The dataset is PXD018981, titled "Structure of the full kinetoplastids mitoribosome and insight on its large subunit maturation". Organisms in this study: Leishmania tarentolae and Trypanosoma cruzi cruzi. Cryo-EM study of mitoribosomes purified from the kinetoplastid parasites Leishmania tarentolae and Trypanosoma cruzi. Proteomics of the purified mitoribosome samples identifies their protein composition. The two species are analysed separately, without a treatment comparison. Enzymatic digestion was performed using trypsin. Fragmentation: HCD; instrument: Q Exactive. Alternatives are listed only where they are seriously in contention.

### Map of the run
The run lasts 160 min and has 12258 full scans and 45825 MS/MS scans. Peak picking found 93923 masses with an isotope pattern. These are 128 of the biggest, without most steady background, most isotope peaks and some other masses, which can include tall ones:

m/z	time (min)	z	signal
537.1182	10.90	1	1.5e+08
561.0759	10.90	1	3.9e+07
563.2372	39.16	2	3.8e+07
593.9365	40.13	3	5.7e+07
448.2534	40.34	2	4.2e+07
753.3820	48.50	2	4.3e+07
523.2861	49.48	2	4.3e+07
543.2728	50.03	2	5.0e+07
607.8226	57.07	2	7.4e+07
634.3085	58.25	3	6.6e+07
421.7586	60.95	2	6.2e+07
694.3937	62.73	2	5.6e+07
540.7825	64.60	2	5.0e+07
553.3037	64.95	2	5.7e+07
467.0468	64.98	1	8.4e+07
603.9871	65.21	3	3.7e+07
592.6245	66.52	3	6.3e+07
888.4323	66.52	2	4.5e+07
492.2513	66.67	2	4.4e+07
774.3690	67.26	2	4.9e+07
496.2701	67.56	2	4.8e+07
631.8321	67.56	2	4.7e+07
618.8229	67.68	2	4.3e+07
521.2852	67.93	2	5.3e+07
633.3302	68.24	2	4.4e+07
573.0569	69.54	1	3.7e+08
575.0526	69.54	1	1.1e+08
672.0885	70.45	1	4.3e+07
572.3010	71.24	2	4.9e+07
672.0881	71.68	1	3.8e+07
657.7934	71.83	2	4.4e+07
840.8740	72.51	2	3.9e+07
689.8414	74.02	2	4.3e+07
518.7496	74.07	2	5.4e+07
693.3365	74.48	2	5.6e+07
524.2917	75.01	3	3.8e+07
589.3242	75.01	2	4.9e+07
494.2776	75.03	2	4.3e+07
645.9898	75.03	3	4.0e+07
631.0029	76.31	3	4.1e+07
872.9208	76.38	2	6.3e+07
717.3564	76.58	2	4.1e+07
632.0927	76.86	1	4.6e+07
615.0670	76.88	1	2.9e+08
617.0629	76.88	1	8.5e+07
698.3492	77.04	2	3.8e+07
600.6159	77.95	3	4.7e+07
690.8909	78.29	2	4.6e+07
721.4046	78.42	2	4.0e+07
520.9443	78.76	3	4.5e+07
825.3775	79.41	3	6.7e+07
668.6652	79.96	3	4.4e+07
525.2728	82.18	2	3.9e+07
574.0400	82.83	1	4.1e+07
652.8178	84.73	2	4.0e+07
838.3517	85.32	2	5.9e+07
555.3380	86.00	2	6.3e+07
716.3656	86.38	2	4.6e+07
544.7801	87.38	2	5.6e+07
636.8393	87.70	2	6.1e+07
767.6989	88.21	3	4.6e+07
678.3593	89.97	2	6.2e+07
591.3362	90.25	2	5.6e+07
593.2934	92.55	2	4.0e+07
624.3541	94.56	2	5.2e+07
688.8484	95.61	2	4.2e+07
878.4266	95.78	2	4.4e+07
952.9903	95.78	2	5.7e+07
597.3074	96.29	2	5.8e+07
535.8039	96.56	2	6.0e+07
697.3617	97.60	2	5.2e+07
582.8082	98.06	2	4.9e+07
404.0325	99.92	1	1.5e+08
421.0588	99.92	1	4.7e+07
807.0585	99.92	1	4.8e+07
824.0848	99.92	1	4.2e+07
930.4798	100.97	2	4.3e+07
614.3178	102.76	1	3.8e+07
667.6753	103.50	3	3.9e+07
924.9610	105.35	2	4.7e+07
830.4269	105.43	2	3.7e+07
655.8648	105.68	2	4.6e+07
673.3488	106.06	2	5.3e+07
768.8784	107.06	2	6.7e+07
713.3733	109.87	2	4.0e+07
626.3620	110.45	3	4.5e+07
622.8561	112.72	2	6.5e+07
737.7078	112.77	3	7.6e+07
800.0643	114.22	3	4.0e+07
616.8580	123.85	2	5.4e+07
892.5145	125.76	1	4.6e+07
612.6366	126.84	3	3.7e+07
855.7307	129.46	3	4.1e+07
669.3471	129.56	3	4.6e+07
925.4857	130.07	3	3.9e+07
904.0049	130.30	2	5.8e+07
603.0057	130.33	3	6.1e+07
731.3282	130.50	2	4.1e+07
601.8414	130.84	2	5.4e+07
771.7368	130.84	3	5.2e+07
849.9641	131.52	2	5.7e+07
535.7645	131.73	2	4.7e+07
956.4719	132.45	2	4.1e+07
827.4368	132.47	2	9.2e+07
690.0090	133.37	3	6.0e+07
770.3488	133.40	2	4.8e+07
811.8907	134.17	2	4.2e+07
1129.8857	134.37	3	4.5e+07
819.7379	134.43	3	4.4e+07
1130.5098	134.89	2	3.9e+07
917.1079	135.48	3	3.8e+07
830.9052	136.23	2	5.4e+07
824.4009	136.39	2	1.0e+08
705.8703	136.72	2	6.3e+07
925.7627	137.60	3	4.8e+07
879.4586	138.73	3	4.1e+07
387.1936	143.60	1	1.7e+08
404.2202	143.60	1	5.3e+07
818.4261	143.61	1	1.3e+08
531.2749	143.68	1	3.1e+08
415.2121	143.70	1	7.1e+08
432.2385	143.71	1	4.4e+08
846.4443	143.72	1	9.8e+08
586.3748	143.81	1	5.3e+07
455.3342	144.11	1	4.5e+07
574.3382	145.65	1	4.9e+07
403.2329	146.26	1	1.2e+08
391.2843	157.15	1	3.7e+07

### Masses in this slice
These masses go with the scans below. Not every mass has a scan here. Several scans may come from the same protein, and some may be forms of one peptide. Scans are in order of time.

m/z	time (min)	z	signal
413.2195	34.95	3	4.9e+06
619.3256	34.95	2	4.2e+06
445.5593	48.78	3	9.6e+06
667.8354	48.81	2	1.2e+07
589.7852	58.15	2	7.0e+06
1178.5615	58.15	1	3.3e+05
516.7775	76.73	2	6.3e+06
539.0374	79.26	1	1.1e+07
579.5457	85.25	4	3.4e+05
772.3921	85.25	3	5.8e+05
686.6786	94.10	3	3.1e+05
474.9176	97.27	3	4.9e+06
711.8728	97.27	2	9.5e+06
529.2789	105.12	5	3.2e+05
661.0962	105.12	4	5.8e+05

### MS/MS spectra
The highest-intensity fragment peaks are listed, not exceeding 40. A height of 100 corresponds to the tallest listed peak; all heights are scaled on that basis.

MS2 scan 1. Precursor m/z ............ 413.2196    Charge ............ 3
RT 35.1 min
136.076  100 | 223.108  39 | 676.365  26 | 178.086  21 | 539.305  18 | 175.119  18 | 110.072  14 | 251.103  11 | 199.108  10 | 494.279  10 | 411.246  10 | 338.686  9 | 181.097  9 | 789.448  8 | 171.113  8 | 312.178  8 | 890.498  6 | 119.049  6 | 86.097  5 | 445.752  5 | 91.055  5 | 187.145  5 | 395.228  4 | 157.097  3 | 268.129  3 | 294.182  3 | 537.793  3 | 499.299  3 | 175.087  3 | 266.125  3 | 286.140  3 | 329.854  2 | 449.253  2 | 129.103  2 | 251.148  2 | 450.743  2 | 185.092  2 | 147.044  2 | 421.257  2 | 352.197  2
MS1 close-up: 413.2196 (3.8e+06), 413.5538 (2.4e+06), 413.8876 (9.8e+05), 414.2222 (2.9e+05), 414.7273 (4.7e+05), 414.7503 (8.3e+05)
Assigned peaks:
y(1)	175.119
y(2)	312.178
y(3)	411.246
y(4)	539.305
y(5)	676.365
y(5)++	338.686
y(6)	789.448
y(6)++	395.228
y(7)	890.498
y(7)++	445.752
y(8)++	494.279
y(8)+++	329.854
y(9)++	537.793
b(2)	251.103
a(2)	223.108
int SP-CO	157.097
int PT-CO	171.113
int PT-H2O	181.097
int SP	185.092
int PT	199.108
int HQ	266.125
int SPT-H2O	268.129
int SPT	286.140
int TIH	352.197
int PTIH	449.253
immonium L/I	86.097
immonium H	110.072
immonium Y	136.076
What it could be:
- YSPTIHQVHR: 99%
From: Uncharacterized protein (LtaPh_3026500, A0A640KMQ3)

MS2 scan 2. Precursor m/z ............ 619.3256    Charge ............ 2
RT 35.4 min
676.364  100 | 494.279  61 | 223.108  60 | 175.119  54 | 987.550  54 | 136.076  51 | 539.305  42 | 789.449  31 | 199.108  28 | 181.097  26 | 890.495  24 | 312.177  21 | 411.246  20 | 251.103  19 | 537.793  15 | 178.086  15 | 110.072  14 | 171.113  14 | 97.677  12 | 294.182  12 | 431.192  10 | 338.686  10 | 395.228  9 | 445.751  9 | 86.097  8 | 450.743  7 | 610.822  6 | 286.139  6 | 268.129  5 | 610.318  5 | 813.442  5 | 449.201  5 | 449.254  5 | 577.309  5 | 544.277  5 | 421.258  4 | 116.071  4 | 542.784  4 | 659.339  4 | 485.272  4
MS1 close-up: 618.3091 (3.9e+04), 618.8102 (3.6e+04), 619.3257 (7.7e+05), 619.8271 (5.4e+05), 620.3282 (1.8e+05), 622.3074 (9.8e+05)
Same neutral mass as scan 1, in a different charge state and at about the same time. Shared peaks include that scan's y(5), y(5)++, y(6), y(6)++, y(7), y(7)++, y(8)++ and y(9)++.
Assigned peaks:
y(1)	175.119
y(2)	312.177
y(3)	411.246
y(4)	539.305
y(5)	676.364
y(5)++	338.686
y(6)	789.449
y(6)++	395.228
y(7)	890.495
y(7)++	445.751
y(8)	987.550
y(8)++	494.279
y(9)++	537.793
b(2)	251.103
b(4)	449.201
y(5)-NH3	659.339
y(8)-H2O++	485.272
b(4)-H2O	431.192
b(5)-H2O	544.277
a(2)	223.108
parent-H2O++	610.318
int PT-CO	171.113
int PT-H2O	181.097
int PT	199.108
int SPT-H2O	268.129
int SPT	286.139
int PTIH	449.254
int PTIHQ	577.309
immonium L/I	86.097
immonium H	110.072
immonium Y	136.076
parent-H2O++ M+1	610.822
What it could be:
- YSPTIHQVHR: 99%
From: Uncharacterized protein (LtaPh_3026500, A0A640KMQ3)

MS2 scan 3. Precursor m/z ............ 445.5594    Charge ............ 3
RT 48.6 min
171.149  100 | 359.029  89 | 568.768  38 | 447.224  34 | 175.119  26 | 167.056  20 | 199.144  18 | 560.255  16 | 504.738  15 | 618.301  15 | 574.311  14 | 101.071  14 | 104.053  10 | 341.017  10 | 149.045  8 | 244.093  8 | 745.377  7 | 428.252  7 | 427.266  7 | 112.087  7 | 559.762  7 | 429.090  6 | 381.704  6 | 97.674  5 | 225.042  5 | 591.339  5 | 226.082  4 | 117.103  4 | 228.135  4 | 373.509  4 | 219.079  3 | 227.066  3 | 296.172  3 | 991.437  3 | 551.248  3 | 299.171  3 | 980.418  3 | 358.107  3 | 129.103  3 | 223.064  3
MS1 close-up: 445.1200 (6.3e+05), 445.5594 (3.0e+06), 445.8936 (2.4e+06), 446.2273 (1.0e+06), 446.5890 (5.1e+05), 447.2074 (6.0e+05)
Assigned peaks:
y(1)	175.119
y(4)	591.339
y(4)++	296.172
y(6)++	381.704
y(7)++	447.224
y(8)++	504.738
y(9)++	568.768
y(10)++	618.301
b(2)	199.144
y(4)-NH3	574.311
y(6)-NH3	745.377
y(8)-NH3	991.437
y(9)-H2O++	559.762
y(9)-NH3++	560.255
a(2)	171.149
int VQ	228.135
int QD	244.093
immonium Q	101.071
immonium M	104.053
immonium R-NH3	112.087
What it could be:
- VVQDMGNPYRR: 99%
From: Uncharacterized protein (LtaPh_3026500, A0A640KMQ3)

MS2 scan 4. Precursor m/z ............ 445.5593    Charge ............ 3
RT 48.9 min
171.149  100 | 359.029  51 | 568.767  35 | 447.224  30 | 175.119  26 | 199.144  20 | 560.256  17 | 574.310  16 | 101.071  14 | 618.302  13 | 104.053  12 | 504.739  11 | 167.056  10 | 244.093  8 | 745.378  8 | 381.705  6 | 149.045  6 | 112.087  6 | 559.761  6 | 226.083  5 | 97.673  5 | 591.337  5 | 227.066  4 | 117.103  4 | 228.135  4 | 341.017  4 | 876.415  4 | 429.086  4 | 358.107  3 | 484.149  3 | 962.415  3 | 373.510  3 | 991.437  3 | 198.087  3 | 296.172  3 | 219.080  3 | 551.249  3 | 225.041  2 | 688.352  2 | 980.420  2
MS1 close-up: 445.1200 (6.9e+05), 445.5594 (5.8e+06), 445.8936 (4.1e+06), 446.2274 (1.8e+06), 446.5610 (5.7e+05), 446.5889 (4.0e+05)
The same precursor as scan 3 and at about the same time. Shared peaks include scan 3's y(1), y(4), y(4)++, y(6)++, y(7)++, y(8)++, y(9)++ and y(10)++.
Assigned peaks:
y(1)	175.119
y(4)	591.337
y(4)++	296.172
y(6)++	381.705
y(7)++	447.224
y(8)++	504.739
y(9)++	568.767
y(10)++	618.302
b(2)	199.144
y(4)-NH3	574.310
y(5)-NH3	688.352
y(6)-NH3	745.378
y(7)-NH3	876.415
y(8)-NH3	991.437
y(9)-H2O++	559.761
y(9)-NH3++	560.256
a(2)	171.149
int VQ	228.135
int QD	244.093
immonium Q	101.071
immonium M	104.053
immonium R-NH3	112.087
What it could be:
- VVQDMGNPYRR: 99%
From: Uncharacterized protein (LtaPh_3026500, A0A640KMQ3)

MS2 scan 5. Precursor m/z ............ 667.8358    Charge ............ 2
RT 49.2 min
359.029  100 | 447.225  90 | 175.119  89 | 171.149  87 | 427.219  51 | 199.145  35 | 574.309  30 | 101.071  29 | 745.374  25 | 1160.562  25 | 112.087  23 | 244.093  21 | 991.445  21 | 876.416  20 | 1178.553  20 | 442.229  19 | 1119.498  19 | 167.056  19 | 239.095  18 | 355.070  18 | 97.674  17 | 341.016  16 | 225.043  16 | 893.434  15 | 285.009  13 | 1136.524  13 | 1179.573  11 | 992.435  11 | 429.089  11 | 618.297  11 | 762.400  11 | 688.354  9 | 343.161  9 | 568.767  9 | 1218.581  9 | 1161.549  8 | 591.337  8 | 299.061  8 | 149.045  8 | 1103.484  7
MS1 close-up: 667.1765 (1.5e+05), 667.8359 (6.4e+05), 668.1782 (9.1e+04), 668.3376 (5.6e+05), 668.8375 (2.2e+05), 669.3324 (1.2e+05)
Same neutral mass as scan 3, in a different charge state. Recurring here: scan 3's b(2), y(1), y(4), y(7)++, y(9)++ and y(10)++.
Assigned peaks:
y(1)	175.119
y(4)	591.337
y(6)	762.400
y(7)	893.434
y(7)++	447.225
y(9)	1136.524
y(9)++	568.767
y(10)++	618.297
b(2)	199.145
b(4)	442.229
b(10)	1160.562
y(4)-NH3	574.309
y(5)-NH3	688.354
y(6)-NH3	745.374
y(7)-NH3	876.416
y(8)-NH3	991.445
y(9)-NH3	1119.498
y(10)-NH3	1218.581
a(2)	171.149
int QD	244.093
int VQD	343.161
immonium Q	101.071
immonium R-NH3	112.087
What it could be:
- VVQDMGNPYRR: 99%
From: Uncharacterized protein (LtaPh_3026500, A0A640KMQ3)

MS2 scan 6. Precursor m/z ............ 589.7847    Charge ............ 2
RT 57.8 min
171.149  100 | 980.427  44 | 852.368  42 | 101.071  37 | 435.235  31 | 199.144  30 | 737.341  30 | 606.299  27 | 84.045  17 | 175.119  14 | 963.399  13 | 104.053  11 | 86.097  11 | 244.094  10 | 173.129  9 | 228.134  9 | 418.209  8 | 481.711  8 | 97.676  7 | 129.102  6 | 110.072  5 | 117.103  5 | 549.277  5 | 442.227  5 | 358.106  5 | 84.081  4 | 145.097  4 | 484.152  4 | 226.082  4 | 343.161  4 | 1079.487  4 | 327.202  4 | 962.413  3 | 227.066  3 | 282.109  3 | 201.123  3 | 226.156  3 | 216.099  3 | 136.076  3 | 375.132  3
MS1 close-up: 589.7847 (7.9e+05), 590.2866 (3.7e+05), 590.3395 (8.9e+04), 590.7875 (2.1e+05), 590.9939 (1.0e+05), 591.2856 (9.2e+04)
Relative to scan 4, this peptide measures about 156.10 Da lighter. Shared peaks include scan 4's b(2) and y(1). Moved by the same mass: that scan's y(4) to 435.235 (y(3) here).
Assigned peaks:
y(1)	175.119
y(3)	435.235
y(4)	549.277
y(5)	606.299
y(6)	737.341
y(7)	852.368
y(8)	980.427
y(9)	1079.487
b(2)	199.144
b(3)	327.202
b(4)	442.227
y(3)-NH3	418.209
y(8)-H2O	962.413
y(8)-NH3	963.399
y(8)-H2O++	481.711
a(2)	171.149
int QD-CO	216.099
int VQ	228.134
int QD	244.094
int VQD	343.161
int QDM	375.132
immonium Q-NH3	84.045
immonium Q	101.071
immonium M	104.053
immonium Y	136.076
What it could be:
- VVQDMGNPYR: 99%
From: Uncharacterized protein (LtaPh_3026500, A0A640KMQ3)

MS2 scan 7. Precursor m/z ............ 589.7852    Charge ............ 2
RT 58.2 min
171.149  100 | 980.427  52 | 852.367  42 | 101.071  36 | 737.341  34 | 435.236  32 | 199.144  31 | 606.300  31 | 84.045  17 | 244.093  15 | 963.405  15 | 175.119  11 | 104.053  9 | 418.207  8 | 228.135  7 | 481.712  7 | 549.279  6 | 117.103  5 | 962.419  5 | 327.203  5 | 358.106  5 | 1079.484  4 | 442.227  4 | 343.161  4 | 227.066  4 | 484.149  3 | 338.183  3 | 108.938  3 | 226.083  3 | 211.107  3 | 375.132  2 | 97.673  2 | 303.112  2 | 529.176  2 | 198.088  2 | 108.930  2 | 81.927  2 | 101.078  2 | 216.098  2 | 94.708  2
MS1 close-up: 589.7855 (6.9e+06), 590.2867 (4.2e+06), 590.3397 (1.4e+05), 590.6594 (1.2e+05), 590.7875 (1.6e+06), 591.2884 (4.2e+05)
Same precursor as scan 6 and at about the same time. Recurring here: scan 6's b(4), y(1), y(3), y(4), y(5), y(6), y(7) and y(8).
Assigned peaks:
y(1)	175.119
y(2)	338.183
y(3)	435.236
y(4)	549.279
y(5)	606.300
y(6)	737.341
y(7)	852.367
y(8)	980.427
b(2)	199.144
b(3)	327.203
b(4)	442.227
y(3)-NH3	418.207
y(8)-H2O	962.419
y(8)-NH3	963.405
y(8)-H2O++	481.712
a(2)	171.149
int QD-CO	216.098
int VQ	228.135
int QD	244.093
int MGN	303.112
int VQD	343.161
int QDM	375.132
immonium Q-NH3	84.045
immonium Q	101.071
immonium M	104.053
What it could be:
- VVQDMGNPYR: 99%
From: Uncharacterized protein (LtaPh_3026500, A0A640KMQ3)

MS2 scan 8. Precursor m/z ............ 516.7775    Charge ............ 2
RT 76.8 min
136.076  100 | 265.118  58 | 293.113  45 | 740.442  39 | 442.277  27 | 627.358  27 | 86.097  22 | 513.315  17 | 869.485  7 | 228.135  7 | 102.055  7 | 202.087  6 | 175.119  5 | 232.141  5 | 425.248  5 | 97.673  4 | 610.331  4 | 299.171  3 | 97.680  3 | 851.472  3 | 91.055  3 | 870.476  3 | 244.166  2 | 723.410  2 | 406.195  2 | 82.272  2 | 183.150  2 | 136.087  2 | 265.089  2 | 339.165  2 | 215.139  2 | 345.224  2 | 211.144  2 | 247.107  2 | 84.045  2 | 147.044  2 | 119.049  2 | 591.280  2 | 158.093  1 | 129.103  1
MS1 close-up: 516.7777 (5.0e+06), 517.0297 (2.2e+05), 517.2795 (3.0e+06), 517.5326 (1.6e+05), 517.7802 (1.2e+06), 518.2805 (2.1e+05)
Assigned peaks:
y(1)	175.119
y(2)	232.141
y(3)	345.224
y(4)	442.277
y(5)	513.315
y(6)	627.358
y(7)	740.442
y(8)	869.485
b(2)	293.113
b(3)	406.195
b(5)	591.280
y(1)-NH3	158.093
y(4)-NH3	425.248
y(6)-NH3	610.331
y(7)-NH3	723.410
y(8)-H2O	851.472
a(2)	265.118
int PI-CO	183.150
int PI	211.144
int LN	228.135
int LNA	299.171
immonium E-H2O	84.045
immonium L/I	86.097
immonium E	102.055
immonium Y	136.076
What it could be:
- YELNAPIGR: 99%
From: Uncharacterized protein (LtaPh_3026500, A0A640KMQ3)

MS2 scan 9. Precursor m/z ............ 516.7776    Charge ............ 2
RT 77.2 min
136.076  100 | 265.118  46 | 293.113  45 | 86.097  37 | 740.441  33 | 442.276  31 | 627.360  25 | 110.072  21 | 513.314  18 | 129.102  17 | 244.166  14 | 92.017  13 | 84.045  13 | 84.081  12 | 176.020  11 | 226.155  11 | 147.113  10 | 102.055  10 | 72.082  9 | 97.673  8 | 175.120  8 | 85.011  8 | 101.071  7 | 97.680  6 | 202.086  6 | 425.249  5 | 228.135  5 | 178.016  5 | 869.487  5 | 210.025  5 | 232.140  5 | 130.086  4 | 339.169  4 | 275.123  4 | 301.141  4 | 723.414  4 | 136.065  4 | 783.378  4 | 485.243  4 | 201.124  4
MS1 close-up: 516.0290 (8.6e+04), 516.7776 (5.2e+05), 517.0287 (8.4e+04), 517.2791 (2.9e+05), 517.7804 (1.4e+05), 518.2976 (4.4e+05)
Same precursor as scan 8 and at about the same time. Recurring here: scan 8's b(2), y(1), y(2), y(4), y(5), y(6), y(7) and y(8).
Assigned peaks:
y(1)	175.120
y(2)	232.140
y(4)	442.276
y(5)	513.314
y(6)	627.360
y(7)	740.441
y(8)	869.487
b(2)	293.113
y(4)-NH3	425.249
y(7)-NH3	723.414
a(2)	265.118
int LN	228.135
immonium E-H2O	84.045
immonium L/I	86.097
immonium E	102.055
immonium Y	136.076
What it could be:
- YELNAPIGR: 99%
From: Uncharacterized protein (LtaPh_3026500, A0A640KMQ3)

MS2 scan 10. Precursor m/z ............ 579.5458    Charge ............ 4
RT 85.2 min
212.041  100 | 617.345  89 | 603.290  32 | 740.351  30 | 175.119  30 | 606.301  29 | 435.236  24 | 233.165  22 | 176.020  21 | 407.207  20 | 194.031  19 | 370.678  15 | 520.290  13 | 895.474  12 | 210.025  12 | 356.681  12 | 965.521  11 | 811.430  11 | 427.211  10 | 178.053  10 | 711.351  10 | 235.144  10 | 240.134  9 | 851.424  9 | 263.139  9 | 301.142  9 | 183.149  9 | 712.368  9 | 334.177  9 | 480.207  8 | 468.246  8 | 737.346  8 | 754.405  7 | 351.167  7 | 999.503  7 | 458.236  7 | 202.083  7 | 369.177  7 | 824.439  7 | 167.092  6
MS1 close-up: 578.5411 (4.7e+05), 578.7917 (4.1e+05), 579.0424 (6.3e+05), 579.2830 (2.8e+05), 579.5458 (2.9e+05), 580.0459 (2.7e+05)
Compared with scan 7, the neutral mass is about 1136.60 Da heavier. Shared peaks include that scan's y(1), y(3), y(5) and y(6).
Assigned peaks:
y(1)	175.119
y(3)	435.236
y(5)	606.301
y(6)	737.346
y(6)++	369.177
y(15)++	851.424
b(2)-H2O	240.134
b(4)-H2O	468.246
What it could be:
- EKEVQPGVNRVVQDMGNPYR: 90%
From: Uncharacterized protein (LtaPh_3026500, A0A640KMQ3)
Likely co-fragmented peptide: GRYPEHLFADESTGHPIMTR, charge 4, m/z 579.28; its peaks: y(3) 407.207, y(4) 520.290, b(5) 603.290, y(5) 617.345, b(6) 740.351, y(6) 754.405, y(7) 811.430, y(9) 999.503

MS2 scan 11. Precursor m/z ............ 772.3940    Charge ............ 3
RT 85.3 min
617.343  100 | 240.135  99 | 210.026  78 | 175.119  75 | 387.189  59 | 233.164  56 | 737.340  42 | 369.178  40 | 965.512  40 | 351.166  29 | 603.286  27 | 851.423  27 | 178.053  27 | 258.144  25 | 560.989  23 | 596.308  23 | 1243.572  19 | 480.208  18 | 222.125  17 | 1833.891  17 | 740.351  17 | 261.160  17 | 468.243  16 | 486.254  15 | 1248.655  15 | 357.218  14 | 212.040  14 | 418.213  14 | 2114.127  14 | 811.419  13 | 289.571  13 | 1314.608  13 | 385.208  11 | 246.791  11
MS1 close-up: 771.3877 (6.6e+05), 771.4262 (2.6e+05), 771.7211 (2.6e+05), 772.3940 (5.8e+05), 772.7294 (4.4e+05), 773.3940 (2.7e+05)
The same neutral mass as scan 10, at another charge and at about the same time. The peaks in common include that scan's y(1), y(6), y(6)++ and y(15)++.
Assigned peaks:
y(1)	175.119
y(6)	737.340
y(6)++	369.178
y(15)++	851.423
b(2)	258.144
b(3)	387.189
b(4)	486.254
y(3)-NH3	418.213
b(2)-H2O	240.135
b(4)-H2O	468.243
b(5)-H2O	596.308
What it could be:
- EKEVQPGVNRVVQDMGNPYR: 90%
From: Uncharacterized protein (LtaPh_3026500, A0A640KMQ3)

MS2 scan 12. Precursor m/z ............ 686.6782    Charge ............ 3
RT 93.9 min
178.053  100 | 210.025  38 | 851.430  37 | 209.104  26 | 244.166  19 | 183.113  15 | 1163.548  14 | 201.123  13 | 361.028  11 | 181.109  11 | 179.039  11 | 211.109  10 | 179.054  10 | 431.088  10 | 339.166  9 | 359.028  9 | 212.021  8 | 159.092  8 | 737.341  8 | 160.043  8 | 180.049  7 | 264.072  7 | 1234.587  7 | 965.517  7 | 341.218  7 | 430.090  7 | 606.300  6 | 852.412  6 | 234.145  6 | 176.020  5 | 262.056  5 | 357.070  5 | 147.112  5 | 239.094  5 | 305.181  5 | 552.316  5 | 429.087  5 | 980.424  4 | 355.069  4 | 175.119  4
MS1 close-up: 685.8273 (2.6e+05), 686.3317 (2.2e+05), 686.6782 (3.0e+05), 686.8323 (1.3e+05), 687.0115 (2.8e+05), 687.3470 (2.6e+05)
Against scan 10, the neutral mass is about 257.14 Da lighter. The peaks in common include that scan's y(1), y(5), y(6) and y(15)++.
Assigned peaks:
y(1)	175.119
y(5)	606.300
y(6)	737.341
y(8)	980.424
y(15)++	851.430
b(2)-H2O	211.109
b(3)-H2O	339.166
b(16)-NH3++	852.412
a(2)	201.123
What it could be:
- EVQPGVNRVVQDMGNPYR: 90%
From: Uncharacterized protein (LtaPh_3026500, A0A640KMQ3)

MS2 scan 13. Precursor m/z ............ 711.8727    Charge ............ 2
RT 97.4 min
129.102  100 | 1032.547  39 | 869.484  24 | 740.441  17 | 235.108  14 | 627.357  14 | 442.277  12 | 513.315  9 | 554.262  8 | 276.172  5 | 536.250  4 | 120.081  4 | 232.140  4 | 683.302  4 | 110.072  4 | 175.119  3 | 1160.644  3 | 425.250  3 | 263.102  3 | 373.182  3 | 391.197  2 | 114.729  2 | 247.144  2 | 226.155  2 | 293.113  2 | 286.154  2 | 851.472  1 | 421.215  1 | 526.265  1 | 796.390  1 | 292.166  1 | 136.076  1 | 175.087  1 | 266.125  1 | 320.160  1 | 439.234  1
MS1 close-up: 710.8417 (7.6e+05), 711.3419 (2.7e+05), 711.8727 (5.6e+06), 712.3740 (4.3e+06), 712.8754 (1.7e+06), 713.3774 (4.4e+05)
Relative to scan 9, the neutral mass is about 390.19 Da heavier. The peaks in common include that scan's y(1), y(2), y(4), y(5), y(6), y(7) and y(8). Shifted by that mass: scan 9's b(2) to 683.302 (b(5) here).
Assigned peaks:
y(1)	175.119
y(2)	232.140
y(4)	442.277
y(5)	513.315
y(6)	627.357
y(7)	740.441
y(8)	869.484
y(9)	1032.547
y(10)	1160.644
b(2)	263.102
b(3)	391.197
b(4)	554.262
b(5)	683.302
b(6)	796.390
y(4)-NH3	425.250
y(8)-H2O	851.472
b(4)-H2O	536.250
a(2)	235.108
a(4)	526.265
int FK	276.172
int KY	292.166
int YE	293.113
int FKY	439.234
immonium F	120.081
immonium Y	136.076
What it could be:
- DFKYELNAPIGR: 99%
From: Uncharacterized protein (LtaPh_3026500, A0A640KMQ3)

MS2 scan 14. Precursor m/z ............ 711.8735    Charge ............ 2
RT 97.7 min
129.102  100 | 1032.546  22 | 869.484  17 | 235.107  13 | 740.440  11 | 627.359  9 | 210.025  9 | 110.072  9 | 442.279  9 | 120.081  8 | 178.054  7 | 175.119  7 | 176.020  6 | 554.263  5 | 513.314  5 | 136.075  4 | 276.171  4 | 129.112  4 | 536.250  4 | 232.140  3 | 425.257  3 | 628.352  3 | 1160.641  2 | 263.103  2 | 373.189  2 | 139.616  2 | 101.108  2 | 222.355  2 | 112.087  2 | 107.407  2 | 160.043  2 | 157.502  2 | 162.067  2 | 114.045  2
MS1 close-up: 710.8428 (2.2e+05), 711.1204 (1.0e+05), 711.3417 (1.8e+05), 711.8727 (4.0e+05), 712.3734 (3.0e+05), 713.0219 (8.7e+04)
The same precursor as scan 13 and at about the same time. Recurring here: that scan's y(2), y(4), y(5), y(6), y(7), y(8), y(9) and y(10).
Assigned peaks:
y(1)	175.119
y(2)	232.140
y(4)	442.279
y(5)	513.314
y(6)	627.359
y(7)	740.440
y(8)	869.484
y(9)	1032.546
y(10)	1160.641
b(2)	263.103
b(4)	554.263
b(3)-H2O	373.189
b(4)-H2O	536.250
a(2)	235.107
int FK	276.171
immonium K	101.108
immonium R-NH3	112.087
immonium F	120.081
immonium R	129.112
immonium Y	136.075
What it could be:
- DFKYELNAPIGR: 99%
From: Uncharacterized protein (LtaPh_3026500, A0A640KMQ3)

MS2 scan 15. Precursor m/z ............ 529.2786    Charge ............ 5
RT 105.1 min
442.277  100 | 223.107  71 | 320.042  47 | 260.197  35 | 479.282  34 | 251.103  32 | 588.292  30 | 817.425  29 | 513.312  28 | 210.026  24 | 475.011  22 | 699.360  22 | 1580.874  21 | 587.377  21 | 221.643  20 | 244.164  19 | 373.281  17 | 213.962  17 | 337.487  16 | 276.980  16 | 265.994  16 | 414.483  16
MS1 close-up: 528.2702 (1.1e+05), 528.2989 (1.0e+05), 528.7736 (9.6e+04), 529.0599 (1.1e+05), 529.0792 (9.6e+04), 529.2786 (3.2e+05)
Assigned peaks:
y(4)	442.277
y(4)++	221.643
y(5)	513.312
b(2)	251.103
a(2)	223.107
What it could be:
- YSPTIHQVHRDFKYELNAPIGR as its M+1 isotope: 60%
From: Uncharacterized protein (LtaPh_3026500, A0A640KMQ3), if the peptide is right

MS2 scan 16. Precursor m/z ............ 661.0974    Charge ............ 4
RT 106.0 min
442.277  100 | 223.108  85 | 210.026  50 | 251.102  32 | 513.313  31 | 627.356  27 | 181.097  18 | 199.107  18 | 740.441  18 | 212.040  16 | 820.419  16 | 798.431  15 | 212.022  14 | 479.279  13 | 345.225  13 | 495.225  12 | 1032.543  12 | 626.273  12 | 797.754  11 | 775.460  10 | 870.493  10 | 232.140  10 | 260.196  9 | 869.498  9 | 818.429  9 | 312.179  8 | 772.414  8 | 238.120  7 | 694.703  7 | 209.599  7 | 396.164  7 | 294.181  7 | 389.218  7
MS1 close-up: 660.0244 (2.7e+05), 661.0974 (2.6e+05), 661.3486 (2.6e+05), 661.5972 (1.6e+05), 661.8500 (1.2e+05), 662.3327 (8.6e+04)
Against scan 14, the neutral mass is about 1218.63 Da heavier. The peaks in common include that scan's y(2), y(4), y(5), y(6), y(7) and y(9).
Assigned peaks:
y(2)	232.140
y(3)	345.225
y(4)	442.277
y(5)	513.313
y(6)	627.356
y(7)	740.441
y(9)	1032.543
y(20)+++	797.754
b(2)	251.102
a(2)	223.108
int PT-H2O	181.097
int PT	199.107
What it could be:
- YSPTIHQVHRDFKYELNAPIGR: 90%
From: Uncharacterized protein (LtaPh_3026500, A0A640KMQ3)

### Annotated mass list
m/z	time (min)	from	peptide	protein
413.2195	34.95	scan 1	YSPTIHQVHR	Uncharacterized protein (A0A640KMQ3)
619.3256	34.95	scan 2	YSPTIHQVHR	Uncharacterized protein (A0A640KMQ3)
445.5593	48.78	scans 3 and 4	VVQDMGNPYRR	Uncharacterized protein (A0A640KMQ3)
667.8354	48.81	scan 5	VVQDMGNPYRR	Uncharacterized protein (A0A640KMQ3)
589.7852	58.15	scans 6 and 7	VVQDMGNPYR	Uncharacterized protein (A0A640KMQ3)
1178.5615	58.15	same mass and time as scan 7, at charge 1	VVQDMGNPYR	Uncharacterized protein (A0A640KMQ3)
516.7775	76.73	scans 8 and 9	YELNAPIGR	Uncharacterized protein (A0A640KMQ3)
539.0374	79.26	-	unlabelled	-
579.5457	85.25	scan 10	EKEVQPGVNRVVQDMGNPYR	Uncharacterized protein (A0A640KMQ3)
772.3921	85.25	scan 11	EKEVQPGVNRVVQDMGNPYR	Uncharacterized protein (A0A640KMQ3)
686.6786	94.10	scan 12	EVQPGVNRVVQDMGNPYR	Uncharacterized protein (A0A640KMQ3)
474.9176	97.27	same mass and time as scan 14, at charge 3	DFKYELNAPIGR	Uncharacterized protein (A0A640KMQ3)
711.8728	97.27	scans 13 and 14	DFKYELNAPIGR	Uncharacterized protein (A0A640KMQ3)
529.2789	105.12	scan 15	YSPTIHQVHRDFKYELNAPIGR as its M+1 isotope (uncertain)	Uncharacterized protein (A0A640KMQ3), if the peptide is right
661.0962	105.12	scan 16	YSPTIHQVHRDFKYELNAPIGR	Uncharacterized protein (A0A640KMQ3)

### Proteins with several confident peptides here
- Scans 1, 2, 3, 4, 5, 6, 7, 8, 9, 10, 11, 12, 13, 14 and 16: 8 peptides of Uncharacterized protein (LtaPh_3026500, A0A640KMQ3). These scans cover residues 446-488 of its 515 residues. Scan 15 may belong here too.